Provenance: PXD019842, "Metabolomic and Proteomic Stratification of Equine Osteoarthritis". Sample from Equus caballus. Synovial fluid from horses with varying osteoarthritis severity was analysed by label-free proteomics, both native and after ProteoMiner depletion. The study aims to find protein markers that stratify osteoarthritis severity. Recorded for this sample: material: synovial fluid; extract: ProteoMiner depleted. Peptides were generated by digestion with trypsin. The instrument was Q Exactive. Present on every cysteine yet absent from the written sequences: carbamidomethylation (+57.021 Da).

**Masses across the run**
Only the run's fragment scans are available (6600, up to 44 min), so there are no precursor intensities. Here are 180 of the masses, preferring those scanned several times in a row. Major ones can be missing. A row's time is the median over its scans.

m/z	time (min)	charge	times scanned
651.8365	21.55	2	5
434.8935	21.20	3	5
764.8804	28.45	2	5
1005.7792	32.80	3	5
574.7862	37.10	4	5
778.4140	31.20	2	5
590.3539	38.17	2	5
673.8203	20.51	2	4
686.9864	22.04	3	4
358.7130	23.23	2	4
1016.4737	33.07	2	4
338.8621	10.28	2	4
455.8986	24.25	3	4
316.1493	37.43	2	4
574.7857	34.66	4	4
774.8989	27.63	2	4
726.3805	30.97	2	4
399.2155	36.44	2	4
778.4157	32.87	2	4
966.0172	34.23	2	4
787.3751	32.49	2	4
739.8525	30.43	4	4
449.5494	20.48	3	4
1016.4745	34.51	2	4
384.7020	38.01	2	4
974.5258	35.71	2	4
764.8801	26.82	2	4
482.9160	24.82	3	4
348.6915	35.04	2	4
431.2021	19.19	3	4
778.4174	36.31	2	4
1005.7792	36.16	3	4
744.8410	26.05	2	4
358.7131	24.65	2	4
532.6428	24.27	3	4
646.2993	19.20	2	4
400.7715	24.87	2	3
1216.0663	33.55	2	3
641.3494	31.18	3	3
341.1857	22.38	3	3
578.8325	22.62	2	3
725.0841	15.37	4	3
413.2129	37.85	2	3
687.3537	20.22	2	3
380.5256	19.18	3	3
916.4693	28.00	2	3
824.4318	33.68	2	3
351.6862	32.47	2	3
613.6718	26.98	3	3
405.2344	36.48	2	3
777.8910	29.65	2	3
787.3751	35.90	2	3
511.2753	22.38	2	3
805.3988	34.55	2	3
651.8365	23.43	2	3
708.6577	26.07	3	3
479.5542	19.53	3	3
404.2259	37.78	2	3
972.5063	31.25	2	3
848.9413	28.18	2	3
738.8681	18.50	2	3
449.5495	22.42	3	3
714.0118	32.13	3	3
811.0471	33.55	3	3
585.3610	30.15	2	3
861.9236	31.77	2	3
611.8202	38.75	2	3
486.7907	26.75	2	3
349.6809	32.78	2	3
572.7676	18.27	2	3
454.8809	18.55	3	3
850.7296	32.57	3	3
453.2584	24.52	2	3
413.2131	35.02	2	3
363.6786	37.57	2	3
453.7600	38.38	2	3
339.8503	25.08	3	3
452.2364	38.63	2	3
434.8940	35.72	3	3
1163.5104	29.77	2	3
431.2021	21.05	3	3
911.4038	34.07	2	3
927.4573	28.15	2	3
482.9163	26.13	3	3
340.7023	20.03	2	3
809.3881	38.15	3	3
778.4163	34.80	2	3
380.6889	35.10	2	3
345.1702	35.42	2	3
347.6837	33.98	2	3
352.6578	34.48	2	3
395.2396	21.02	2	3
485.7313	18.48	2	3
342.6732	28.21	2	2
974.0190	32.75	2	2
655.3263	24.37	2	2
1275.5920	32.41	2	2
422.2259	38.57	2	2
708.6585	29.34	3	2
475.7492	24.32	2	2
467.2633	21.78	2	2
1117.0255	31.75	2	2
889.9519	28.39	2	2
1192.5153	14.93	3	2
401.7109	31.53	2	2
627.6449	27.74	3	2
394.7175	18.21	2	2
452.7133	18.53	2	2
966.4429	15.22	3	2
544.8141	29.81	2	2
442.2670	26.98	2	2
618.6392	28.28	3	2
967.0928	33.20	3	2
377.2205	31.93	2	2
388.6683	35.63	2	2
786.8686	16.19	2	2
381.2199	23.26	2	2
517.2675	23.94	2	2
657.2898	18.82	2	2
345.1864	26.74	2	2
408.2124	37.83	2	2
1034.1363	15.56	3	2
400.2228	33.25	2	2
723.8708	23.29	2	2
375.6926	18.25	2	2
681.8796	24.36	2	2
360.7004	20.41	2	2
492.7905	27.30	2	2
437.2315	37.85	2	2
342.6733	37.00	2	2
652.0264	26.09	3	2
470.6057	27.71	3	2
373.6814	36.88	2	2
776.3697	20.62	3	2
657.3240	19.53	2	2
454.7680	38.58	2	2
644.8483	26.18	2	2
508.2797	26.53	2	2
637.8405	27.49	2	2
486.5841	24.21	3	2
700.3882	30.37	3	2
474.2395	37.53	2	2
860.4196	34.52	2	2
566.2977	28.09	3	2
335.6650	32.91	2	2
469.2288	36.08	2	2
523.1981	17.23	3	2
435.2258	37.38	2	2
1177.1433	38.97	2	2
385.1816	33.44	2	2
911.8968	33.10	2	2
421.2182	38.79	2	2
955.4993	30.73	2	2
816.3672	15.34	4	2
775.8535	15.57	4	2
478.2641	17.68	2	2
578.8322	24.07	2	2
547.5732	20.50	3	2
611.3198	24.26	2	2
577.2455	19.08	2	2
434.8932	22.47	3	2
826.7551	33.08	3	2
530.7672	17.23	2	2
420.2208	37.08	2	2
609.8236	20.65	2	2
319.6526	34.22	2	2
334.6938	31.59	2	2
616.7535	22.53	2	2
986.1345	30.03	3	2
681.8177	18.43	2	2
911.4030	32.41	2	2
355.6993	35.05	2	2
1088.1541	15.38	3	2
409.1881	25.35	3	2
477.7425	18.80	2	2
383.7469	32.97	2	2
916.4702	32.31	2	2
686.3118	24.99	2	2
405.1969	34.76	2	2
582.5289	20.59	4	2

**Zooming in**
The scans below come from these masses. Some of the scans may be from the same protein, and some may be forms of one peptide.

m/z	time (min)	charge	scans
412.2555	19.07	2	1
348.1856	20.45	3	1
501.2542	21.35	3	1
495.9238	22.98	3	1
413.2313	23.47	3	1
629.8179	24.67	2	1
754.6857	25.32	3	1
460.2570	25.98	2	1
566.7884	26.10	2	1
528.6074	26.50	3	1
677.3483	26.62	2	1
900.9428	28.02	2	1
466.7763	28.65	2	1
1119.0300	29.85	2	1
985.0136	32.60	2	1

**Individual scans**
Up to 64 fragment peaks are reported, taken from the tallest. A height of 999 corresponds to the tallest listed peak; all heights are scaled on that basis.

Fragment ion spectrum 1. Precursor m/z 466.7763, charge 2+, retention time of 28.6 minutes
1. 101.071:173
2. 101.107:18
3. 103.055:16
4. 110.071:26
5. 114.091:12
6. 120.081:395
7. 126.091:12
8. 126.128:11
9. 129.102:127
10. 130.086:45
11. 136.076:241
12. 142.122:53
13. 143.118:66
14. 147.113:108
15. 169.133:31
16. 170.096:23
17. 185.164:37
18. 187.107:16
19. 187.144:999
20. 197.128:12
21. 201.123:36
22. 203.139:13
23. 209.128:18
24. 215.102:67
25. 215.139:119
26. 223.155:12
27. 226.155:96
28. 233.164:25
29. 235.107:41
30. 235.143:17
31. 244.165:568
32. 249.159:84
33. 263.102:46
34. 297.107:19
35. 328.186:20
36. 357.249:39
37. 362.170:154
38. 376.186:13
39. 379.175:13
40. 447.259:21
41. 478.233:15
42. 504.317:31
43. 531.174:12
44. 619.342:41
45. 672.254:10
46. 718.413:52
First choice: TLVDFLPK [almost certain, 99%]
Assignments:
1. 101.071:173 "unassigned"
2. 101.107:18 "immonium K"
3. 103.055:16 "unassigned"
4. 110.071:26 "unassigned"
5. 114.091:12 "unassigned"
6. 120.081:395 "immonium F"
7. 126.091:12 "unassigned"
8. 126.128:11 "unassigned"
9. 129.102:127 "y1-H2O"
10. 130.086:45 "y1-NH3"
11. 136.076:241 "unassigned"
12. 142.122:53 "unassigned"
13. 143.118:66 "unassigned"
14. 147.113:108 "y1"
15. 169.133:31 "unassigned"
16. 170.096:23 "unassigned"
17. 185.164:37 "unassigned"
18. 187.107:16 "internal VD-CO"
19. 187.144:999 "a2"
20. 197.128:12 "b2-H2O"
21. 201.123:36 "unassigned"
22. 203.139:13 "unassigned"
23. 209.128:18 "unassigned"
24. 215.102:67 "internal VD"
25. 215.139:119 "b2"
26. 223.155:12 "unassigned"
27. 226.155:96 "y2-H2O"
28. 233.164:25 "unassigned"
29. 235.107:41 "internal DF-CO"
30. 235.143:17 "unassigned"
31. 244.165:568 "y2"
32. 249.159:84 "unassigned"
33. 263.102:46 "internal DF"
34. 297.107:19 "unassigned"
35. 328.186:20 "internal LVD"
36. 357.249:39 "y3"
37. 362.170:154 "internal VDF"
38. 376.186:13 "internal DFL"
39. 379.175:13 "unassigned"
40. 447.259:21 "unassigned"
41. 478.233:15 "unassigned"
42. 504.317:31 "y4"
43. 531.174:12 "unassigned"
44. 619.342:41 "y5"
45. 672.254:10 "unassigned"
46. 718.413:52 "y6"

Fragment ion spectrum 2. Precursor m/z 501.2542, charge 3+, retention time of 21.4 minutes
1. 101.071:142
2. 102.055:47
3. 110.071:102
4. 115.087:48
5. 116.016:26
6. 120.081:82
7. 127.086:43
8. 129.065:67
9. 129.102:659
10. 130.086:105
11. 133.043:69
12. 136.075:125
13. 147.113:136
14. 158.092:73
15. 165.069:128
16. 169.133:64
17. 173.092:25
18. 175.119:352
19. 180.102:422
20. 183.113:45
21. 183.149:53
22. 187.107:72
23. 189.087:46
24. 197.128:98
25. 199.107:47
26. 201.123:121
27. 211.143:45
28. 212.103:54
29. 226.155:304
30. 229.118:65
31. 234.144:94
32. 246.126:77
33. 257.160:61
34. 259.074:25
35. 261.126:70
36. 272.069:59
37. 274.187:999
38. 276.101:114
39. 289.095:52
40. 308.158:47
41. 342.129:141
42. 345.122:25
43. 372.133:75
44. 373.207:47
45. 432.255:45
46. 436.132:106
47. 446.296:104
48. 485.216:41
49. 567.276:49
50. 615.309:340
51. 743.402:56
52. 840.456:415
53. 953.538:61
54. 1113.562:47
First choice: IM(+15.99)QCLPKPEDVR [almost certain, 99%]
Assignments:
1. 101.071:142 "immonium Q"
2. 102.055:47 "immonium E"
3. 110.071:102 "unassigned"
4. 115.087:48 "unassigned"
5. 116.016:26 "unassigned"
6. 120.081:82 "unassigned"
7. 127.086:43 "unassigned"
8. 129.065:67 "unassigned"
9. 129.102:659 "unassigned"
10. 130.086:105 "unassigned"
11. 133.043:69 "immonium C(cam)"
12. 136.075:125 "unassigned"
13. 147.113:136 "unassigned"
14. 158.092:73 "y1-NH3"
15. 165.069:128 "unassigned"
16. 169.133:64 "unassigned"
17. 173.092:25 "unassigned"
18. 175.119:352 "y1"
19. 180.102:422 "unassigned"
20. 183.113:45 "unassigned"
21. 183.149:53 "unassigned"
22. 187.107:72 "unassigned"
23. 189.087:46 "unassigned"
24. 197.128:98 "b2-CH4SO"
25. 199.107:47 "unassigned"
26. 201.123:121 "unassigned"
27. 211.143:45 "unassigned"
28. 212.103:54 "unassigned"
29. 226.155:304 "unassigned"
30. 229.118:65 "unassigned"
31. 234.144:94 "unassigned"
32. 246.126:77 "unassigned"
33. 257.160:61 "y2-NH3"
34. 259.074:25 "unassigned"
35. 261.126:70 "b2"
36. 272.069:59 "unassigned"
37. 274.187:999 "y2"
38. 276.101:114 "unassigned"
39. 289.095:52 "unassigned"
40. 308.158:47 "y5^2"
41. 342.129:141 "internal PED"
42. 345.122:25 "unassigned"
43. 372.133:75 "unassigned"
44. 373.207:47 "unassigned"
45. 432.255:45 "unassigned"
46. 436.132:106 "internal M(+15.99)QC"
47. 446.296:104 "unassigned"
48. 485.216:41 "b4-CH4SO"
49. 567.276:49 "internal PKPED"
50. 615.309:340 "y5"
51. 743.402:56 "y6"
52. 840.456:415 "y7"
53. 953.538:61 "y8"
54. 1113.562:47 "unassigned"

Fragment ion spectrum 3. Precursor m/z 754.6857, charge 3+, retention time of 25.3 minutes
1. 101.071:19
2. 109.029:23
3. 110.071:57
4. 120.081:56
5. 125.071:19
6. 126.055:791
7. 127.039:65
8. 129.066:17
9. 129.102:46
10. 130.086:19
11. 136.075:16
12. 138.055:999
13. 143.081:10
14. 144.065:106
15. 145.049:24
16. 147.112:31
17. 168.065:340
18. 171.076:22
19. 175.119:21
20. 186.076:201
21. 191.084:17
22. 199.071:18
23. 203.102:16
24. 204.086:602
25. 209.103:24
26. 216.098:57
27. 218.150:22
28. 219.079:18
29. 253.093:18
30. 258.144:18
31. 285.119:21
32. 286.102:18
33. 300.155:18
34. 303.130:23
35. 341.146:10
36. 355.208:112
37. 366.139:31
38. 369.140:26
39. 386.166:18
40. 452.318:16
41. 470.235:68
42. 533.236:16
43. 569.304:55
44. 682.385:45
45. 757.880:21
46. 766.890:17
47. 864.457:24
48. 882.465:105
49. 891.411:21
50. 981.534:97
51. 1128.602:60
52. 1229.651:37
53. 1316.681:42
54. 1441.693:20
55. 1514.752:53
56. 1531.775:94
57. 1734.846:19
First choice: TN(+730.26)STFVEALVDHAK [highly likely, 90%]
Assignments:
1. 101.071:19 "unassigned"
2. 109.029:23 "unassigned"
3. 110.071:57 "immonium H"
4. 120.081:56 "immonium F"
5. 125.071:19 "unassigned"
6. 126.055:791 "unassigned"
7. 127.039:65 "unassigned"
8. 129.066:17 "unassigned"
9. 129.102:46 "y1-H2O"
10. 130.086:19 "y1-NH3"
11. 136.075:16 "unassigned"
12. 138.055:999 "HexNAc fragment oxonium"
13. 143.081:10 "unassigned"
14. 144.065:106 "HexNAc fragment oxonium"
15. 145.049:24 "unassigned"
16. 147.112:31 "y1"
17. 168.065:340 "HexNAc-2H2O oxonium"
18. 171.076:22 "unassigned"
19. 175.119:21 "unassigned"
20. 186.076:201 "HexNAc-H2O oxonium"
21. 191.084:17 "unassigned"
22. 199.071:18 "b2-NH3"
23. 203.102:16 "unassigned"
24. 204.086:602 "HexNAc oxonium"
25. 209.103:24 "internal HA"
26. 216.098:57 "b2"
27. 218.150:22 "y2"
28. 219.079:18 "unassigned"
29. 253.093:18 "internal DH"
30. 258.144:18 "unassigned"
31. 285.119:21 "b3-H2O"
32. 286.102:18 "b3-NH3"
33. 300.155:18 "internal VEA"
34. 303.130:23 "b3"
35. 341.146:10 "unassigned"
36. 355.208:112 "y3"
37. 366.139:31 "HexHexNAc oxonium"
38. 369.140:26 "unassigned"
39. 386.166:18 "b4-H2O"
40. 452.318:16 "unassigned"
41. 470.235:68 "y4"
42. 533.236:16 "b5-H2O"
43. 569.304:55 "y5"
44. 682.385:45 "y6"
45. 757.880:21 "unassigned"
46. 766.890:17 "unassigned"
47. 864.457:24 "y8-H2O"
48. 882.465:105 "y8"
49. 891.411:21 "unassigned"
50. 981.534:97 "y9"
51. 1128.602:60 "y10"
52. 1229.651:37 "y11"
53. 1316.681:42 "y12"
54. 1441.693:20 "unassigned"
55. 1514.752:53 "unassigned"
56. 1531.775:94 "Y0"
57. 1734.846:19 "Y1"

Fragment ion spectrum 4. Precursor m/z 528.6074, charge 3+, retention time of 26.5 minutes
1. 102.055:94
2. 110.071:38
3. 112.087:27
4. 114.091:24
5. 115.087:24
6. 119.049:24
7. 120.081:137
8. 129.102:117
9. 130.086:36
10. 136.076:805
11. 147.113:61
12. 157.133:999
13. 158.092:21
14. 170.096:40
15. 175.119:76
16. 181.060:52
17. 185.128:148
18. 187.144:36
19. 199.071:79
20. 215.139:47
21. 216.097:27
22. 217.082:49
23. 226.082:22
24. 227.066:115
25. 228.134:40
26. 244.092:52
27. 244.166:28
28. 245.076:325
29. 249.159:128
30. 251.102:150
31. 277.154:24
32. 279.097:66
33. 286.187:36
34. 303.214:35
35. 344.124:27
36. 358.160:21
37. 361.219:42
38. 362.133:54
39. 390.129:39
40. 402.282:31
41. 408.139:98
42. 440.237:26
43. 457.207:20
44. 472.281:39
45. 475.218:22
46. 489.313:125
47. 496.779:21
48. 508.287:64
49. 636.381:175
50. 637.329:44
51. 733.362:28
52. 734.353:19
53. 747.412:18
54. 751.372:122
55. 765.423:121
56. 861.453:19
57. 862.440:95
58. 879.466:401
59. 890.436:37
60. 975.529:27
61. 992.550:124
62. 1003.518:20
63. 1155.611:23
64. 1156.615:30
First choice: AIEDYINEFSVRK [almost certain, 99%]
Assignments:
1. 102.055:94 "immonium E"
2. 110.071:38 "unassigned"
3. 112.087:27 "immonium R-NH3"
4. 114.091:24 "unassigned"
5. 115.087:24 "unassigned"
6. 119.049:24 "unassigned"
7. 120.081:137 "immonium F"
8. 129.102:117 "y1-H2O"
9. 130.086:36 "y1-NH3"
10. 136.076:805 "immonium Y"
11. 147.113:61 "y1"
12. 157.133:999 "a2"
13. 158.092:21 "unassigned"
14. 170.096:40 "unassigned"
15. 175.119:76 "unassigned"
16. 181.060:52 "unassigned"
17. 185.128:148 "b2"
18. 187.144:36 "unassigned"
19. 199.071:79 "unassigned"
20. 215.139:47 "unassigned"
21. 216.097:27 "internal NE-CO"
22. 217.082:49 "internal ED-CO"
23. 226.082:22 "internal NE-H2O"
24. 227.066:115 "internal ED-H2O"
25. 228.134:40 "internal IN"
26. 244.092:52 "internal NE"
27. 244.166:28 "unassigned"
28. 245.076:325 "internal ED"
29. 249.159:128 "internal YI-CO"
30. 251.102:150 "internal DY-CO"
31. 277.154:24 "internal YI"
32. 279.097:66 "internal DY"
33. 286.187:36 "y2-NH3"
34. 303.214:35 "y2"
35. 344.124:27 "unassigned"
36. 358.160:21 "internal IED"
37. 361.219:42 "unassigned"
38. 362.133:54 "unassigned"
39. 390.129:39 "internal EDY-H2O"
40. 402.282:31 "y3"
41. 408.139:98 "internal EDY"
42. 440.237:26 "y7^2"
43. 457.207:20 "unassigned"
44. 472.281:39 "unassigned"
45. 475.218:22 "unassigned"
46. 489.313:125 "y4"
47. 496.779:21 "y8^2"
48. 508.287:64 "unassigned"
49. 636.381:175 "y5"
50. 637.329:44 "unassigned"
51. 733.362:28 "unassigned"
52. 734.353:19 "unassigned"
53. 747.412:18 "y6-H2O"
54. 751.372:122 "unassigned"
55. 765.423:121 "y6"
56. 861.453:19 "y7-H2O"
57. 862.440:95 "y7-NH3"
58. 879.466:401 "y7"
59. 890.436:37 "unassigned"
60. 975.529:27 "y8-NH3"
61. 992.550:124 "y8"
62. 1003.518:20 "unassigned"
63. 1155.611:23 "y9"
64. 1156.615:30 "y9+i"

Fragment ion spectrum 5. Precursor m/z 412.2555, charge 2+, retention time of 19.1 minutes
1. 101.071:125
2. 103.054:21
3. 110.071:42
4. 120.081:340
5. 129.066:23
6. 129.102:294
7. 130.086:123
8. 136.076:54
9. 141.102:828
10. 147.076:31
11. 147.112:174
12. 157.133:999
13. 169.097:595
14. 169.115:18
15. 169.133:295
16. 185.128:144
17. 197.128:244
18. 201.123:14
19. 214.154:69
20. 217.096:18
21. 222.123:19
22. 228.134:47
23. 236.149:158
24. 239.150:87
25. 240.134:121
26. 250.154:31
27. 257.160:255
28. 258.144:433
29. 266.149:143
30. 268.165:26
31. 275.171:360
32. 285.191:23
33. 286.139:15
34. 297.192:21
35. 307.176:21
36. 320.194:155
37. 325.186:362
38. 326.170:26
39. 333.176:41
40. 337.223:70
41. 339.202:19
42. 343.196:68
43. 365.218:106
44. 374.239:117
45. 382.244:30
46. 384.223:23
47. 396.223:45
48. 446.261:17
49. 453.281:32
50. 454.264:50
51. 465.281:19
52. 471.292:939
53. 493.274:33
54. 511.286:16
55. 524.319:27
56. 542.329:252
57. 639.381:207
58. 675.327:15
First choice: ALPAPVQK [almost certain, 99%]
Assignments:
1. 101.071:125 "immonium Q"
2. 103.054:21 "unassigned"
3. 110.071:42 "unassigned"
4. 120.081:340 "unassigned"
5. 129.066:23 "unassigned"
6. 129.102:294 "y1-H2O"
7. 130.086:123 "y1-NH3"
8. 136.076:54 "unassigned"
9. 141.102:828 "internal PA-CO"
10. 147.076:31 "unassigned"
11. 147.112:174 "y1"
12. 157.133:999 "a2"
13. 169.097:595 "internal PA"
14. 169.115:18 "unassigned"
15. 169.133:295 "internal PV-CO"
16. 185.128:144 "b2"
17. 197.128:244 "internal PV"
18. 201.123:14 "unassigned"
19. 214.154:69 "unassigned"
20. 217.096:18 "unassigned"
21. 222.123:19 "unassigned"
22. 228.134:47 "internal VQ"
23. 236.149:158 "y4^2"
24. 239.150:87 "unassigned"
25. 240.134:121 "unassigned"
26. 250.154:31 "unassigned"
27. 257.160:255 "y2-H2O"
28. 258.144:433 "y2-NH3"
29. 266.149:143 "internal PAP"
30. 268.165:26 "internal APV"
31. 275.171:360 "y2"
32. 285.191:23 "unassigned"
33. 286.139:15 "unassigned"
34. 297.192:21 "unassigned"
35. 307.176:21 "unassigned"
36. 320.194:155 "y6^2"
37. 325.186:362 "internal PVQ"
38. 326.170:26 "unassigned"
39. 333.176:41 "unassigned"
40. 337.223:70 "unassigned"
41. 339.202:19 "unassigned"
42. 343.196:68 "unassigned"
43. 365.218:106 "internal PAPV"
44. 374.239:117 "y3"
45. 382.244:30 "unassigned"
46. 384.223:23 "unassigned"
47. 396.223:45 "internal APVQ"
48. 446.261:17 "unassigned"
49. 453.281:32 "y4-H2O"
50. 454.264:50 "y4-NH3"
51. 465.281:19 "unassigned"
52. 471.292:939 "y4"
53. 493.274:33 "internal PAPVQ"
54. 511.286:16 "unassigned"
55. 524.319:27 "unassigned"
56. 542.329:252 "y5"
57. 639.381:207 "y6"
58. 675.327:15 "unassigned"

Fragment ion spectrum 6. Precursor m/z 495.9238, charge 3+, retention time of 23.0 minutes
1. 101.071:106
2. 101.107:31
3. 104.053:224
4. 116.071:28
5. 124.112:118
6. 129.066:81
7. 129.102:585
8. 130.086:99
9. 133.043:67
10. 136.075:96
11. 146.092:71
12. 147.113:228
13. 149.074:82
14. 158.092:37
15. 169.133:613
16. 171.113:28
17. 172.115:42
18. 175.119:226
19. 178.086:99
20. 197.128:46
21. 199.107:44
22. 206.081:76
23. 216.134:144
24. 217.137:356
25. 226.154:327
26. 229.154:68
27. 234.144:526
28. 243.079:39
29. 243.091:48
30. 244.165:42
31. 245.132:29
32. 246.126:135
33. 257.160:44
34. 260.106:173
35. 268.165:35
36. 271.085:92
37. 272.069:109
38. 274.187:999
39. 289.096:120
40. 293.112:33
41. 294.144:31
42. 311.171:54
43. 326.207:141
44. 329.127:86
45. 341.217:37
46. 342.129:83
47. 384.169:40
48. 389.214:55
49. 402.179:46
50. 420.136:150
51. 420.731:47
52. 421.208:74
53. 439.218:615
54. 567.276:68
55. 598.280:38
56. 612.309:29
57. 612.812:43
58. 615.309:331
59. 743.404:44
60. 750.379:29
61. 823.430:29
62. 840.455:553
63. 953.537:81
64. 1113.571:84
Compared with scan 2, the neutral mass is about 15.99 Da lighter. Shared peaks include scan 2's y1, y2, y5, y6, y7 and y8. Moved by the same mass: that scan's b2 to 245.132.
First choice: IMQCLPKPEDVR [almost certain, 99%]
Assignments:
1. 101.071:106 "immonium Q"
2. 101.107:31 "immonium K"
3. 104.053:224 "immonium M"
4. 116.071:28 "unassigned"
5. 124.112:118 "unassigned"
6. 129.066:81 "unassigned"
7. 129.102:585 "unassigned"
8. 130.086:99 "unassigned"
9. 133.043:67 "immonium C(cam)"
10. 136.075:96 "unassigned"
11. 146.092:71 "unassigned"
12. 147.113:228 "unassigned"
13. 149.074:82 "unassigned"
14. 158.092:37 "y1-NH3"
15. 169.133:613 "unassigned"
16. 171.113:28 "unassigned"
17. 172.115:42 "unassigned"
18. 175.119:226 "y1"
19. 178.086:99 "unassigned"
20. 197.128:46 "unassigned"
21. 199.107:44 "unassigned"
22. 206.081:76 "unassigned"
23. 216.134:144 "unassigned"
24. 217.137:356 "a2"
25. 226.154:327 "unassigned"
26. 229.154:68 "unassigned"
27. 234.144:526 "unassigned"
28. 243.079:39 "unassigned"
29. 243.091:48 "unassigned"
30. 244.165:42 "unassigned"
31. 245.132:29 "b2"
32. 246.126:135 "unassigned"
33. 257.160:44 "y2-NH3"
34. 260.106:173 "unassigned"
35. 268.165:35 "unassigned"
36. 271.085:92 "unassigned"
37. 272.069:109 "unassigned"
38. 274.187:999 "y2"
39. 289.096:120 "unassigned"
40. 293.112:33 "unassigned"
41. 294.144:31 "unassigned"
42. 311.171:54 "unassigned"
43. 326.207:141 "unassigned"
44. 329.127:86 "unassigned"
45. 341.217:37 "unassigned"
46. 342.129:83 "internal PED"
47. 384.169:40 "unassigned"
48. 389.214:55 "y3"
49. 402.179:46 "internal QCL"
50. 420.136:150 "internal MQC"
51. 420.731:47 "y7^2"
52. 421.208:74 "unassigned"
53. 439.218:615 "unassigned"
54. 567.276:68 "internal PKPED"
55. 598.280:38 "y5-NH3"
56. 612.309:29 "y10-H2O^2"
57. 612.812:43 "y10-H2O^2+i"
58. 615.309:331 "y5"
59. 743.404:44 "y6"
60. 750.379:29 "unassigned"
61. 823.430:29 "y7-NH3"
62. 840.455:553 "y7"
63. 953.537:81 "y8"
64. 1113.571:84 "y9"

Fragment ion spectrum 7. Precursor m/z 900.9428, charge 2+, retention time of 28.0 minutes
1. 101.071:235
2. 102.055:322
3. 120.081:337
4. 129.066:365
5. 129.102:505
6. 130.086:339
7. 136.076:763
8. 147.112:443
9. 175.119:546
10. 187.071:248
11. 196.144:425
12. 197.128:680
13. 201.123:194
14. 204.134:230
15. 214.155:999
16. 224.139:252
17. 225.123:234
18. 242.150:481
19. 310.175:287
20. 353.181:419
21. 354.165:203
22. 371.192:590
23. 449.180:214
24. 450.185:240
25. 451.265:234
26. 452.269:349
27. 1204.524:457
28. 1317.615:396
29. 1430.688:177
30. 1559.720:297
First choice: QIEILSGSWPEQTYK plus a sodium ion in place of a proton (+21.982 Da), site not determined [about even, 40%]
Assignments:
1. 101.071:235 "a1"
2. 102.055:322 "immonium E"
3. 120.081:337 "unassigned"
4. 129.066:365 "unassigned"
5. 129.102:505 "y1-H2O"
6. 130.086:339 "y1-NH3"
7. 136.076:763 "immonium Y"
8. 147.112:443 "y1"
9. 175.119:546 "unassigned"
10. 187.071:248 "unassigned"
11. 196.144:425 "unassigned"
12. 197.128:680 "unassigned"
13. 201.123:194 "internal LS"
14. 204.134:230 "unassigned"
15. 214.155:999 "a2"
16. 224.139:252 "b2-H2O"
17. 225.123:234 "b2-NH3"
18. 242.150:481 "b2"
19. 310.175:287 "y2"
20. 353.181:419 "b3-H2O"
21. 354.165:203 "b3-NH3"
22. 371.192:590 "b3"
23. 449.180:214 "unassigned"
24. 450.185:240 "unassigned"
25. 451.265:234 "unassigned"
26. 452.269:349 "unassigned"
27. 1204.524:457 "y10"
28. 1317.615:396 "y11"
29. 1430.688:177 "y12"
30. 1559.720:297 "y13"

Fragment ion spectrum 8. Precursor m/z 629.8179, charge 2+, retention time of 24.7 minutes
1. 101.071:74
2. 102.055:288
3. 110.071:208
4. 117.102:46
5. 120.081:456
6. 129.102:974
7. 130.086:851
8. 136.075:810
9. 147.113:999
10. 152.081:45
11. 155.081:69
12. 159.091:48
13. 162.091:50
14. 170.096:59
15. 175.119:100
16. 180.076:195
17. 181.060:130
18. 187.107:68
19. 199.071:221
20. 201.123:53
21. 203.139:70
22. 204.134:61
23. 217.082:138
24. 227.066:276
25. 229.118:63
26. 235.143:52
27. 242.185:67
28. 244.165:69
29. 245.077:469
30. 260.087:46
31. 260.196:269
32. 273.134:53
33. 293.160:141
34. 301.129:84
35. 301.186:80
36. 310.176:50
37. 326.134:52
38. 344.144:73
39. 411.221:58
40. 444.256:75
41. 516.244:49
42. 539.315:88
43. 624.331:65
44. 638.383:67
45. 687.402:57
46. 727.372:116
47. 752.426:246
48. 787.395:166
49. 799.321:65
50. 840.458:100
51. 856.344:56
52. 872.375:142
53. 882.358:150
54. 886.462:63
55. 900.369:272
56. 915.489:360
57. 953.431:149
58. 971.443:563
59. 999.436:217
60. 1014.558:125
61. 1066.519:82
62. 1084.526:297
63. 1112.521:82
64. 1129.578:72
First choice: no peptide assigned

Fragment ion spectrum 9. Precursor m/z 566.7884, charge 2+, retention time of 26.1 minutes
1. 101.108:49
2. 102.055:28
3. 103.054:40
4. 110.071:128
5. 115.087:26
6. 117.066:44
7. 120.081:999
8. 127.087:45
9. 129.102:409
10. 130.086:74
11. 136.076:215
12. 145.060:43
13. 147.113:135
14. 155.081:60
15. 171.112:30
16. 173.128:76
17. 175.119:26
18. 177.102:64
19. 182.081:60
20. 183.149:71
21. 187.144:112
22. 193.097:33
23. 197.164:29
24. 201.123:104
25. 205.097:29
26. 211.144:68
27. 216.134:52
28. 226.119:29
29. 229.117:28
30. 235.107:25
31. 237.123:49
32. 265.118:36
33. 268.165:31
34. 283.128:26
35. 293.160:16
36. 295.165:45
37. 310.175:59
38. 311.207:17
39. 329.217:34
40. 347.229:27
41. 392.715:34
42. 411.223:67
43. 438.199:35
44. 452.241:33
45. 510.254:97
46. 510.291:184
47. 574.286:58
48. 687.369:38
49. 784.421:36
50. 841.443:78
First choice: SGFGPLYTYK [almost certain, 99%]
Assignments:
1. 101.108:49 "immonium K"
2. 102.055:28 "unassigned"
3. 103.054:40 "unassigned"
4. 110.071:128 "unassigned"
5. 115.087:26 "unassigned"
6. 117.066:44 "a2"
7. 120.081:999 "immonium F"
8. 127.087:45 "internal GP-CO"
9. 129.102:409 "y1-H2O"
10. 130.086:74 "y1-NH3"
11. 136.076:215 "immonium Y"
12. 145.060:43 "b2"
13. 147.113:135 "y1"
14. 155.081:60 "internal GP"
15. 171.112:30 "unassigned"
16. 173.128:76 "unassigned"
17. 175.119:26 "unassigned"
18. 177.102:64 "internal GF-CO"
19. 182.081:60 "unassigned"
20. 183.149:71 "internal PL-CO"
21. 187.144:112 "unassigned"
22. 193.097:33 "unassigned"
23. 197.164:29 "unassigned"
24. 201.123:104 "unassigned"
25. 205.097:29 "internal GF"
26. 211.144:68 "internal PL"
27. 216.134:52 "unassigned"
28. 226.119:29 "unassigned"
29. 229.117:28 "unassigned"
30. 235.107:25 "unassigned"
31. 237.123:49 "internal YT-CO"
32. 265.118:36 "internal YT"
33. 268.165:31 "internal GPL"
34. 283.128:26 "unassigned"
35. 293.160:16 "unassigned"
36. 295.165:45 "unassigned"
37. 310.175:59 "y2"
38. 311.207:17 "unassigned"
39. 329.217:34 "unassigned"
40. 347.229:27 "unassigned"
41. 392.715:34 "y6^2"
42. 411.223:67 "y3"
43. 438.199:35 "unassigned"
44. 452.241:33 "unassigned"
45. 510.254:97 "unassigned"
46. 510.291:184 "unassigned"
47. 574.286:58 "y4"
48. 687.369:38 "y5"
49. 784.421:36 "y6"
50. 841.443:78 "y7"

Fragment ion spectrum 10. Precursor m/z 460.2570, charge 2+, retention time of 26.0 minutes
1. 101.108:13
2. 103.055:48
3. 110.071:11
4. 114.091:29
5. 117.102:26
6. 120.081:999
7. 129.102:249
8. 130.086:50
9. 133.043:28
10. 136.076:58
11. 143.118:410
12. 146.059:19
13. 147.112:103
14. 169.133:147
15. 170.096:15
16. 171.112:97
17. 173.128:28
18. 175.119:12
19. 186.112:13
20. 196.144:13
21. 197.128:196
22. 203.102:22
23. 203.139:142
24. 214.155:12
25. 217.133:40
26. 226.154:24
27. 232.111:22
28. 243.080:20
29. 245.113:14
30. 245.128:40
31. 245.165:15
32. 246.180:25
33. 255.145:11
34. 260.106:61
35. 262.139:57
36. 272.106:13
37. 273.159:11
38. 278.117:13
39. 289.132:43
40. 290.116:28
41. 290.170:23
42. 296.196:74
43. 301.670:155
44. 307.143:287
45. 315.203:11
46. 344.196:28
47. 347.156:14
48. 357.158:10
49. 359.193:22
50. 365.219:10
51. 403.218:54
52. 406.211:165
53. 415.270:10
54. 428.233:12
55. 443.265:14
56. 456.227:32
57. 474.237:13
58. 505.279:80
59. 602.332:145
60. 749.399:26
First choice: GIFPVVCK [almost certain, 99%]
Assignments:
1. 101.108:13 "immonium K"
2. 103.055:48 "unassigned"
3. 110.071:11 "unassigned"
4. 114.091:29 "unassigned"
5. 117.102:26 "unassigned"
6. 120.081:999 "immonium F"
7. 129.102:249 "y1-H2O"
8. 130.086:50 "y1-NH3"
9. 133.043:28 "immonium C(cam)"
10. 136.076:58 "unassigned"
11. 143.118:410 "a2"
12. 146.059:19 "unassigned"
13. 147.112:103 "y1"
14. 169.133:147 "internal PV-CO"
15. 170.096:15 "unassigned"
16. 171.112:97 "b2"
17. 173.128:28 "unassigned"
18. 175.119:12 "unassigned"
19. 186.112:13 "unassigned"
20. 196.144:13 "unassigned"
21. 197.128:196 "internal PV"
22. 203.102:22 "unassigned"
23. 203.139:142 "unassigned"
24. 214.155:12 "unassigned"
25. 217.133:40 "internal FP-CO"
26. 226.154:24 "unassigned"
27. 232.111:22 "internal VC-CO"
28. 243.080:20 "unassigned"
29. 245.113:14 "unassigned"
30. 245.128:40 "internal FP"
31. 245.165:15 "unassigned"
32. 246.180:25 "unassigned"
33. 255.145:11 "unassigned"
34. 260.106:61 "internal VC"
35. 262.139:57 "unassigned"
36. 272.106:13 "unassigned"
37. 273.159:11 "unassigned"
38. 278.117:13 "unassigned"
39. 289.132:43 "y2-H2O"
40. 290.116:28 "y2-NH3"
41. 290.170:23 "unassigned"
42. 296.196:74 "internal PVV"
43. 301.670:155 "y5^2"
44. 307.143:287 "y2"
45. 315.203:11 "unassigned"
46. 344.196:28 "internal FPV"
47. 347.156:14 "unassigned"
48. 357.158:10 "unassigned"
49. 359.193:22 "unassigned"
50. 365.219:10 "unassigned"
51. 403.218:54 "unassigned"
52. 406.211:165 "y3"
53. 415.270:10 "unassigned"
54. 428.233:12 "unassigned"
55. 443.265:14 "internal FPVV"
56. 456.227:32 "internal PVVC"
57. 474.237:13 "unassigned"
58. 505.279:80 "y4"
59. 602.332:145 "y5"
60. 749.399:26 "y6"

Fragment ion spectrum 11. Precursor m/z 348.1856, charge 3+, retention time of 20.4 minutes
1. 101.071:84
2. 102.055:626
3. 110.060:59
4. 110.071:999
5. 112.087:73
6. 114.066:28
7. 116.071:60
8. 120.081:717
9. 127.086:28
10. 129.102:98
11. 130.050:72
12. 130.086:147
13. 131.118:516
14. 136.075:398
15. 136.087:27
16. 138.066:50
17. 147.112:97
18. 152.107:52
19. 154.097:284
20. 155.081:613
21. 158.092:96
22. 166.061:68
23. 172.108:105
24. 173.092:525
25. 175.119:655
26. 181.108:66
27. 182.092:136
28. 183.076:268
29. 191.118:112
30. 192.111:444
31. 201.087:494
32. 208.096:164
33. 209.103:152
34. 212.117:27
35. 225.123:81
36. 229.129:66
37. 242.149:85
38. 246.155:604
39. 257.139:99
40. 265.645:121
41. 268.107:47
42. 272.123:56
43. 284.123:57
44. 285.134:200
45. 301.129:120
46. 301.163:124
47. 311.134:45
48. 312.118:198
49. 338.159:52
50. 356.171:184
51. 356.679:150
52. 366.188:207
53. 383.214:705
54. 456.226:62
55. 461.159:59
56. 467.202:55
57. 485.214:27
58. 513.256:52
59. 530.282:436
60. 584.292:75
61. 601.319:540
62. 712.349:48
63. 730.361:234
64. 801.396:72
First choice: LQAEAFHAR [almost certain, 99%]
Assignments:
1. 101.071:84 "immonium Q"
2. 102.055:626 "immonium E"
3. 110.060:59 "unassigned"
4. 110.071:999 "immonium H"
5. 112.087:73 "immonium R-NH3"
6. 114.066:28 "unassigned"
7. 116.071:60 "unassigned"
8. 120.081:717 "immonium F"
9. 127.086:28 "unassigned"
10. 129.102:98 "unassigned"
11. 130.050:72 "unassigned"
12. 130.086:147 "unassigned"
13. 131.118:516 "unassigned"
14. 136.075:398 "unassigned"
15. 136.087:27 "unassigned"
16. 138.066:50 "unassigned"
17. 147.112:97 "unassigned"
18. 152.107:52 "unassigned"
19. 154.097:284 "unassigned"
20. 155.081:613 "unassigned"
21. 158.092:96 "y1-NH3"
22. 166.061:68 "unassigned"
23. 172.108:105 "unassigned"
24. 173.092:525 "internal AE-CO"
25. 175.119:655 "y1"
26. 181.108:66 "internal HA-CO"
27. 182.092:136 "unassigned"
28. 183.076:268 "internal AE-H2O"
29. 191.118:112 "unassigned"
30. 192.111:444 "y3^2"
31. 201.087:494 "internal AE"
32. 208.096:164 "unassigned"
33. 209.103:152 "internal HA"
34. 212.117:27 "unassigned"
35. 225.123:81 "b2-NH3"
36. 229.129:66 "y2-NH3"
37. 242.149:85 "b2"
38. 246.155:604 "y2"
39. 257.139:99 "internal FH-CO"
40. 265.645:121 "y4^2"
41. 268.107:47 "unassigned"
42. 272.123:56 "internal AEA"
43. 284.123:57 "unassigned"
44. 285.134:200 "internal FH"
45. 301.129:120 "unassigned"
46. 301.163:124 "y5^2"
47. 311.134:45 "unassigned"
48. 312.118:198 "unassigned"
49. 338.159:52 "unassigned"
50. 356.171:184 "internal AFH"
51. 356.679:150 "y6-H2O^2"
52. 366.188:207 "y3-NH3"
53. 383.214:705 "y3"
54. 456.226:62 "y8-H2O^2"
55. 461.159:59 "unassigned"
56. 467.202:55 "unassigned"
57. 485.214:27 "internal EAFH"
58. 513.256:52 "y4-NH3"
59. 530.282:436 "y4"
60. 584.292:75 "y5-NH3"
61. 601.319:540 "y5"
62. 712.349:48 "y6-H2O"
63. 730.361:234 "y6"
64. 801.396:72 "y7"

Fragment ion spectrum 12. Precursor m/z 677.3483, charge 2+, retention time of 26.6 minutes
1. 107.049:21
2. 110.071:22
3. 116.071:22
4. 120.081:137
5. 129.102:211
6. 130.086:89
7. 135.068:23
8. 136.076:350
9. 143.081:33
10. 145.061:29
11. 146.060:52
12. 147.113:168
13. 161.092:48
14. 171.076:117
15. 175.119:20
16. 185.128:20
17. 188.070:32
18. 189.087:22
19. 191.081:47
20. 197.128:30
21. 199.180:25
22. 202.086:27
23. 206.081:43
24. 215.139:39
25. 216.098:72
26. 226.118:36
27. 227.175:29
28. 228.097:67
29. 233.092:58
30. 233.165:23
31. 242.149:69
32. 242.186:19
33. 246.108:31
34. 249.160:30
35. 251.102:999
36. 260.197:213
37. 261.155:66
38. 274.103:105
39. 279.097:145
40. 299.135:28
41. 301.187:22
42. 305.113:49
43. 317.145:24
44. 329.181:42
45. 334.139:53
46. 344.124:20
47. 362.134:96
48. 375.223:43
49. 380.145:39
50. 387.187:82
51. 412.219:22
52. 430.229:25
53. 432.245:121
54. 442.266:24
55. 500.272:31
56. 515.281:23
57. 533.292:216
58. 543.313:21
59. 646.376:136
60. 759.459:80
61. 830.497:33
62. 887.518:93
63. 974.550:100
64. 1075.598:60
First choice: DYTSGALLTGDLK [almost certain, 99%]
Assignments:
1. 107.049:21 "unassigned"
2. 110.071:22 "unassigned"
3. 116.071:22 "unassigned"
4. 120.081:137 "unassigned"
5. 129.102:211 "y1-H2O"
6. 130.086:89 "y1-NH3"
7. 135.068:23 "unassigned"
8. 136.076:350 "immonium Y"
9. 143.081:33 "unassigned"
10. 145.061:29 "internal SG"
11. 146.060:52 "unassigned"
12. 147.113:168 "y1"
13. 161.092:48 "internal TS-CO"
14. 171.076:117 "internal TS-H2O"
15. 175.119:20 "unassigned"
16. 185.128:20 "internal AL"
17. 188.070:32 "unassigned"
18. 189.087:22 "internal TS"
19. 191.081:47 "unassigned"
20. 197.128:30 "internal LT-H2O"
21. 199.180:25 "internal LL-CO"
22. 202.086:27 "unassigned"
23. 206.081:43 "unassigned"
24. 215.139:39 "internal LT"
25. 216.098:72 "internal SGA"
26. 226.118:36 "unassigned"
27. 227.175:29 "internal LL"
28. 228.097:67 "internal TSG-H2O"
29. 233.092:58 "unassigned"
30. 233.165:23 "unassigned"
31. 242.149:69 "internal GAL"
32. 242.186:19 "y2-H2O"
33. 246.108:31 "internal TSG"
34. 249.160:30 "unassigned"
35. 251.102:999 "a2"
36. 260.197:213 "y2"
37. 261.155:66 "unassigned"
38. 274.103:105 "internal TGD"
39. 279.097:145 "b2"
40. 299.135:28 "unassigned"
41. 301.187:22 "unassigned"
42. 305.113:49 "unassigned"
43. 317.145:24 "internal TSGA"
44. 329.181:42 "internal SGAL"
45. 334.139:53 "unassigned"
46. 344.124:20 "unassigned"
47. 362.134:96 "b3-H2O"
48. 375.223:43 "y3"
49. 380.145:39 "b3"
50. 387.187:82 "internal LTGD"
51. 412.219:22 "unassigned"
52. 430.229:25 "unassigned"
53. 432.245:121 "y4"
54. 442.266:24 "unassigned"
55. 500.272:31 "unassigned"
56. 515.281:23 "y5-H2O"
57. 533.292:216 "y5"
58. 543.313:21 "unassigned"
59. 646.376:136 "y6"
60. 759.459:80 "y7"
61. 830.497:33 "y8"
62. 887.518:93 "y9"
63. 974.550:100 "y10"
64. 1075.598:60 "y11"

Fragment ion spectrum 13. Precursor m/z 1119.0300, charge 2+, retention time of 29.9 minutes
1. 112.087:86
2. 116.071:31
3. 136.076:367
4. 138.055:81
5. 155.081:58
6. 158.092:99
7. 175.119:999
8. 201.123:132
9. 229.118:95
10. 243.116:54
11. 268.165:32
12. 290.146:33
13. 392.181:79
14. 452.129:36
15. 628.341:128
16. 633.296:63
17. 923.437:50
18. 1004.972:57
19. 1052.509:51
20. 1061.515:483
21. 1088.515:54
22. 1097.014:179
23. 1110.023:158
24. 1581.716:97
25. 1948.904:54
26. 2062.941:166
First choice: no peptide assigned

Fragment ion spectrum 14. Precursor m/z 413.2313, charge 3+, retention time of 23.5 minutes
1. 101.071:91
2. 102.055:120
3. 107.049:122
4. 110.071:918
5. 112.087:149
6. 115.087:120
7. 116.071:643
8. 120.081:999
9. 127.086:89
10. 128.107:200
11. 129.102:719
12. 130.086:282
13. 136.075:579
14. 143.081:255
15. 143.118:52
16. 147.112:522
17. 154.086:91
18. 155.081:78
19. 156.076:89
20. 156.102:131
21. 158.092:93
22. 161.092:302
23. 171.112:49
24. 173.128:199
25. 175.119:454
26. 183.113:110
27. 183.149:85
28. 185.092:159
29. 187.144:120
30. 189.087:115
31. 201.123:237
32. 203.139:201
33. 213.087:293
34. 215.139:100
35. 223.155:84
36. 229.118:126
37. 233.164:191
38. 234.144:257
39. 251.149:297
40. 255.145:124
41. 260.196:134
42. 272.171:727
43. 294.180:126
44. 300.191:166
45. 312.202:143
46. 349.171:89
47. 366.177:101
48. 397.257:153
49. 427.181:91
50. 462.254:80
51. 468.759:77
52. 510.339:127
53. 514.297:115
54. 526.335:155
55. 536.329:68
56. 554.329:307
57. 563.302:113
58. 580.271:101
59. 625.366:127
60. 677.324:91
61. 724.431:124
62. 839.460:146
First choice: ISTPDVDLHLK [almost certain, 99%]
Assignments:
1. 101.071:91 "unassigned"
2. 102.055:120 "unassigned"
3. 107.049:122 "unassigned"
4. 110.071:918 "immonium H"
5. 112.087:149 "unassigned"
6. 115.087:120 "unassigned"
7. 116.071:643 "unassigned"
8. 120.081:999 "unassigned"
9. 127.086:89 "unassigned"
10. 128.107:200 "unassigned"
11. 129.102:719 "y1-H2O"
12. 130.086:282 "y1-NH3"
13. 136.075:579 "unassigned"
14. 143.081:255 "unassigned"
15. 143.118:52 "unassigned"
16. 147.112:522 "y1"
17. 154.086:91 "unassigned"
18. 155.081:78 "unassigned"
19. 156.076:89 "unassigned"
20. 156.102:131 "unassigned"
21. 158.092:93 "unassigned"
22. 161.092:302 "unassigned"
23. 171.112:49 "unassigned"
24. 173.128:199 "a2"
25. 175.119:454 "unassigned"
26. 183.113:110 "b2-H2O"
27. 183.149:85 "unassigned"
28. 185.092:159 "unassigned"
29. 187.144:120 "unassigned"
30. 189.087:115 "unassigned"
31. 201.123:237 "b2"
32. 203.139:201 "unassigned"
33. 213.087:293 "unassigned"
34. 215.139:100 "unassigned"
35. 223.155:84 "unassigned"
36. 229.118:126 "unassigned"
37. 233.164:191 "unassigned"
38. 234.144:257 "unassigned"
39. 251.149:297 "unassigned"
40. 255.145:124 "unassigned"
41. 260.196:134 "y2"
42. 272.171:727 "unassigned"
43. 294.180:126 "unassigned"
44. 300.191:166 "unassigned"
45. 312.202:143 "unassigned"
46. 349.171:89 "unassigned"
47. 366.177:101 "internal DLH"
48. 397.257:153 "y3"
49. 427.181:91 "internal PDVD"
50. 462.254:80 "unassigned"
51. 468.759:77 "y8^2"
52. 510.339:127 "y4"
53. 514.297:115 "unassigned"
54. 526.335:155 "unassigned"
55. 536.329:68 "unassigned"
56. 554.329:307 "unassigned"
57. 563.302:113 "unassigned"
58. 580.271:101 "unassigned"
59. 625.366:127 "y5"
60. 677.324:91 "internal PDVDLH"
61. 724.431:124 "y6"
62. 839.460:146 "y7"

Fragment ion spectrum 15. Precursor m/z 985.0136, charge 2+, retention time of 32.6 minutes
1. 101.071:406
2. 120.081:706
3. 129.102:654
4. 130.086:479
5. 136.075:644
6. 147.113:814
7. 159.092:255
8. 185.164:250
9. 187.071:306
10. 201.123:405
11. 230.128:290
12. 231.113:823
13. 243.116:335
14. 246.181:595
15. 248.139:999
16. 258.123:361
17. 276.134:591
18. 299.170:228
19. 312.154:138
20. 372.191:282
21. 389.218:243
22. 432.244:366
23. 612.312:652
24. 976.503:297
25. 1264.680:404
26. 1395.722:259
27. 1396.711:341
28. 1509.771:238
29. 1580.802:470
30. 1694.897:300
First choice: QFLGQMTQLNQLLGEVK plus a sodium ion in place of a proton (+21.982 Da), site not determined [about even, 40%]
Assignments:
1. 101.071:406 "a1"
2. 120.081:706 "immonium F"
3. 129.102:654 "y1-H2O"
4. 130.086:479 "y1-NH3"
5. 136.075:644 "unassigned"
6. 147.113:814 "y1"
7. 159.092:255 "unassigned"
8. 185.164:250 "unassigned"
9. 187.071:306 "unassigned"
10. 201.123:405 "unassigned"
11. 230.128:290 "unassigned"
12. 231.113:823 "unassigned"
13. 243.116:335 "unassigned"
14. 246.181:595 "y2"
15. 248.139:999 "a2"
16. 258.123:361 "b2-H2O"
17. 276.134:591 "b2"
18. 299.170:228 "internal LGQ"
19. 312.154:138 "unassigned"
20. 372.191:282 "b3-NH3"
21. 389.218:243 "b3"
22. 432.244:366 "unassigned"
23. 612.312:652 "unassigned"
24. 976.503:297 "precursor-NH3^2"
25. 1264.680:404 "y11"
26. 1395.722:259 "y12"
27. 1396.711:341 "unassigned"
28. 1509.771:238 "unassigned"
29. 1580.802:470 "y14"
30. 1694.897:300 "unassigned"

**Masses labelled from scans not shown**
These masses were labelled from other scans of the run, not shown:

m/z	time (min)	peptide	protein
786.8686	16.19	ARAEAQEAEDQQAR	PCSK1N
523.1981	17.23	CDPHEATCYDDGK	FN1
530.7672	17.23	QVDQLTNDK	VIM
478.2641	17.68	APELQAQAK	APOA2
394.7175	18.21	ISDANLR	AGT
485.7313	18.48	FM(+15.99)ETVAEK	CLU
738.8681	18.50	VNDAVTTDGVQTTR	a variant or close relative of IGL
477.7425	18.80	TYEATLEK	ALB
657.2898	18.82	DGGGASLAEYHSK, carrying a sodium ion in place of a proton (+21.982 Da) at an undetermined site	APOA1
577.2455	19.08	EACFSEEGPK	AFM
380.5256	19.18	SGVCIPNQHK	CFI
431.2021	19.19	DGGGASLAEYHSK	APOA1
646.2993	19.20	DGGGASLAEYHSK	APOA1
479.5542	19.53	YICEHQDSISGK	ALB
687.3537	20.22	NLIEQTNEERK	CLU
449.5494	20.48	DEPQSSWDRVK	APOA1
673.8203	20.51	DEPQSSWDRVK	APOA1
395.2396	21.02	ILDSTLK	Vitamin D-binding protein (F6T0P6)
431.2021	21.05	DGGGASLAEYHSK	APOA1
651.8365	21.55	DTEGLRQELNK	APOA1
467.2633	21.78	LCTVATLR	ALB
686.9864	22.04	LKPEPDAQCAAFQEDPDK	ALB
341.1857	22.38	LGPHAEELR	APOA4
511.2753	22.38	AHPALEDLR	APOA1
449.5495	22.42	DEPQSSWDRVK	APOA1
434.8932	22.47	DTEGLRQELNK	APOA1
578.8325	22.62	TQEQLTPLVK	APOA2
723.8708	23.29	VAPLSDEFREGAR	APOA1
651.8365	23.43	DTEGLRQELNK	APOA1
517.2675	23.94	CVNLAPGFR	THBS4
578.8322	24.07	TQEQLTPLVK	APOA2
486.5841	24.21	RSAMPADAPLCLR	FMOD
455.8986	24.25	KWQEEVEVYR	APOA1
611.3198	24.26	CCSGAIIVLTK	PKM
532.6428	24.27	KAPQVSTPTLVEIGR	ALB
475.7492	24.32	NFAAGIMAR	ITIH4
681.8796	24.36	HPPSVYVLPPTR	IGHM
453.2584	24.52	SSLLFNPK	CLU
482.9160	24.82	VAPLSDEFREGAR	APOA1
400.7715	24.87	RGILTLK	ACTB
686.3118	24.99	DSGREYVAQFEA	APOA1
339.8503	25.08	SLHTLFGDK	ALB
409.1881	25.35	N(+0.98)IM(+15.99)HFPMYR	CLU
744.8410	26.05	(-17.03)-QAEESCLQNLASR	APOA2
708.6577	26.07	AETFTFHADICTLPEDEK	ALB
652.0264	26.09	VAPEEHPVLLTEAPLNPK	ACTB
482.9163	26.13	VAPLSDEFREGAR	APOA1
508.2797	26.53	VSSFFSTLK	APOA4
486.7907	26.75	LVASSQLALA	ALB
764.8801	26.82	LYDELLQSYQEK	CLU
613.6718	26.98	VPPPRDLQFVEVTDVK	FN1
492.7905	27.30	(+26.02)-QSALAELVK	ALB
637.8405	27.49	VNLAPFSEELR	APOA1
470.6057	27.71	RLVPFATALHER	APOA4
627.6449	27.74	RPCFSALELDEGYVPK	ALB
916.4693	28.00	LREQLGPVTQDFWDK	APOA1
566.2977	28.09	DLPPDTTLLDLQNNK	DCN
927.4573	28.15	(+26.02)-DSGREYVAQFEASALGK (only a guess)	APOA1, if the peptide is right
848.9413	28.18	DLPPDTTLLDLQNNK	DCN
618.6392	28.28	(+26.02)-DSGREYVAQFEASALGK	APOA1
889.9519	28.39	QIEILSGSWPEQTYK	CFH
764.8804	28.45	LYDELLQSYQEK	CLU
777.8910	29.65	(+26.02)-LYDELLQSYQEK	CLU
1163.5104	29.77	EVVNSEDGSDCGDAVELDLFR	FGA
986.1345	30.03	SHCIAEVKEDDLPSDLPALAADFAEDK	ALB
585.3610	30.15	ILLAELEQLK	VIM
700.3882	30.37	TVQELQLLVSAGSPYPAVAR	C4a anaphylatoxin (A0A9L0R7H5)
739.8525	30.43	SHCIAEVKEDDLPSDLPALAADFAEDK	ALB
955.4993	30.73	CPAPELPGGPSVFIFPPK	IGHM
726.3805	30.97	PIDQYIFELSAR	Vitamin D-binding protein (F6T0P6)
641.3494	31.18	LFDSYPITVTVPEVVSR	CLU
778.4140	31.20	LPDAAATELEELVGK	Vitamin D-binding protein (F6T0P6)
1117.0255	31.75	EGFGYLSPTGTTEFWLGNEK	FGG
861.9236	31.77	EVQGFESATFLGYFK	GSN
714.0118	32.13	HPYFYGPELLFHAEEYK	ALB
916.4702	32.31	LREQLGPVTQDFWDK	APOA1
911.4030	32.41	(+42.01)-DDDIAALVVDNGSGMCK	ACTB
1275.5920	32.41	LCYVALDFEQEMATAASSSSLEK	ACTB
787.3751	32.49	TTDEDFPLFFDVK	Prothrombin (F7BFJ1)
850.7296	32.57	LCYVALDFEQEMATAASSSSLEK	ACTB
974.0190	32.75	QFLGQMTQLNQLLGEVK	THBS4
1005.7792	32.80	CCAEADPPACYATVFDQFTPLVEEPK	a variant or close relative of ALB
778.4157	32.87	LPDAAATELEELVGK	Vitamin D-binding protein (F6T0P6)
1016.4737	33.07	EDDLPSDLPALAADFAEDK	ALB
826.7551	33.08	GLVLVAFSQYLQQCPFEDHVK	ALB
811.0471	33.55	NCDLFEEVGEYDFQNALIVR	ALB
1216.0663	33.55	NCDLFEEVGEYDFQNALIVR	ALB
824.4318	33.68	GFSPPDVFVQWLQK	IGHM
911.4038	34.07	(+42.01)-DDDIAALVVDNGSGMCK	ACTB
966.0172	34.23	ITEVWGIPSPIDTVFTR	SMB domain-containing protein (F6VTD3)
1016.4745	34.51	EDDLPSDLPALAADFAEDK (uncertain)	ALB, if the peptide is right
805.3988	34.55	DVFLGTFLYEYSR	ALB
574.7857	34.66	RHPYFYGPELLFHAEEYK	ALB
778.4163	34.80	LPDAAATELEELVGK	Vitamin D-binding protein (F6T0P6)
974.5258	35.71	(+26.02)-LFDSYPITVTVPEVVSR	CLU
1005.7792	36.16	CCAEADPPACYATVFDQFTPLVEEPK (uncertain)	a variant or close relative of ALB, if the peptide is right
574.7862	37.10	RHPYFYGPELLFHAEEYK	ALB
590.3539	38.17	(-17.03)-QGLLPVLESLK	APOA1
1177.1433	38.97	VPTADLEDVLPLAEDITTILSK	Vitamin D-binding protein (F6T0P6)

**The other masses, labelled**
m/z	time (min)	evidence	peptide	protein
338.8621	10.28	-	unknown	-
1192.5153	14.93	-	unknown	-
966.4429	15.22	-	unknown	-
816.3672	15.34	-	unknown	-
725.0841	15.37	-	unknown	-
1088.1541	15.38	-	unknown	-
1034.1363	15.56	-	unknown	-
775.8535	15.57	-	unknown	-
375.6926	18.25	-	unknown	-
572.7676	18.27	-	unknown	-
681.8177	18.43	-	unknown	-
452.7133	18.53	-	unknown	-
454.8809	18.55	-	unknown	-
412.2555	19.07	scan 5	ALPAPVQK	Ig-like domain-containing protein (H9GZT5)
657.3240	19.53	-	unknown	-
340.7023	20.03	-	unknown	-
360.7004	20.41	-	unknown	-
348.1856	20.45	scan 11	LQAEAFHAR	APOE
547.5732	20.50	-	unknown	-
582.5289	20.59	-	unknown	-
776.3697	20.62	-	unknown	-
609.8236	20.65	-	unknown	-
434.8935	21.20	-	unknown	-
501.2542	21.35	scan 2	IM(+15.99)QCLPKPEDVR	C4BPA
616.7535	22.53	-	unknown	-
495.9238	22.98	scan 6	IMQCLPKPEDVR	C4BPA
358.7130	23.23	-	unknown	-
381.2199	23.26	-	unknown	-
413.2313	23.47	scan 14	ISTPDVDLHLK	AHNAK
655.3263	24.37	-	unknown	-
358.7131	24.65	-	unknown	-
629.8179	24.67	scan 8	unknown	-
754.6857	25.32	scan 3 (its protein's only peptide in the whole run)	TN(+730.26)STFVEALVDHAK	PSAP (rests on one peptide)
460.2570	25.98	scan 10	GIFPVVCK	PKM
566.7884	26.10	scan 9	SGFGPLYTYK	C4BPA
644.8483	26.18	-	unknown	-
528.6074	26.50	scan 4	AIEDYINEFSVRK	C9
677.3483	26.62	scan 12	DYTSGALLTGDLK	WARS1
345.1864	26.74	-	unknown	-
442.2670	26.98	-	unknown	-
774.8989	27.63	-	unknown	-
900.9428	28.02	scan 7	QIEILSGSWPEQTYK plus a sodium ion in place of a proton (+21.982 Da), site not determined (only a guess)	CFH, if the peptide is right
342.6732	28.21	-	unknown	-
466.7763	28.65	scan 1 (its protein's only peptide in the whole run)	TLVDFLPK	SCGB1A1 (rests on one peptide)
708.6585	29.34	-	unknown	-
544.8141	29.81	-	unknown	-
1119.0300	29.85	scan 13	unknown	-
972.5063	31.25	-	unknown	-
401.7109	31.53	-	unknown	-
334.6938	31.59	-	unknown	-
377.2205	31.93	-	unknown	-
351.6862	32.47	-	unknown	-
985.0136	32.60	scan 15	QFLGQMTQLNQLLGEVK with a sodium ion in place of a proton (+21.982 Da) (unlocalised) (only a guess)	THBS4, if the peptide is right
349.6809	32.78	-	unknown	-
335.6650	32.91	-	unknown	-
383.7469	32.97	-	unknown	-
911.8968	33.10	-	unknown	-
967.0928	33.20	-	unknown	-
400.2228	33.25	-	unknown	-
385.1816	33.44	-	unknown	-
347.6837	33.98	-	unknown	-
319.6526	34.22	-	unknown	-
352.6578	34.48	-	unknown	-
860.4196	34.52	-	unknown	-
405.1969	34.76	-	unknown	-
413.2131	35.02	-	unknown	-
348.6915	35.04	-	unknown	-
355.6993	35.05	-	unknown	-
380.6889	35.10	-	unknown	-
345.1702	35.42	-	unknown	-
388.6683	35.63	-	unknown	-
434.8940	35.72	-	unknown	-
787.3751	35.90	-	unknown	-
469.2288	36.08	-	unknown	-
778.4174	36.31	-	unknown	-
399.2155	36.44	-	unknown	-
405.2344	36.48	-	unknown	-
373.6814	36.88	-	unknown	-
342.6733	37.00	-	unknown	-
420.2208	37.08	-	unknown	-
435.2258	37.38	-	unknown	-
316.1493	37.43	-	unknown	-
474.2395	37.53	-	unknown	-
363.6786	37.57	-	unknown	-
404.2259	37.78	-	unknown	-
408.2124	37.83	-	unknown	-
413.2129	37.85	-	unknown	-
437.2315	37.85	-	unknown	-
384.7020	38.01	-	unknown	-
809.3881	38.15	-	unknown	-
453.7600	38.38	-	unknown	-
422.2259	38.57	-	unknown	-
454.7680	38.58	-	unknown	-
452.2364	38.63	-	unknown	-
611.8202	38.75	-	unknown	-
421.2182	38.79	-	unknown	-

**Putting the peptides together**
- Scans 2, 6 and 9: 2 peptides of Complement component 4 binding protein alpha (C4BPA, A0A3Q2HVB6). These scans cover residues 369-378 and 672-683 of its 714 residues.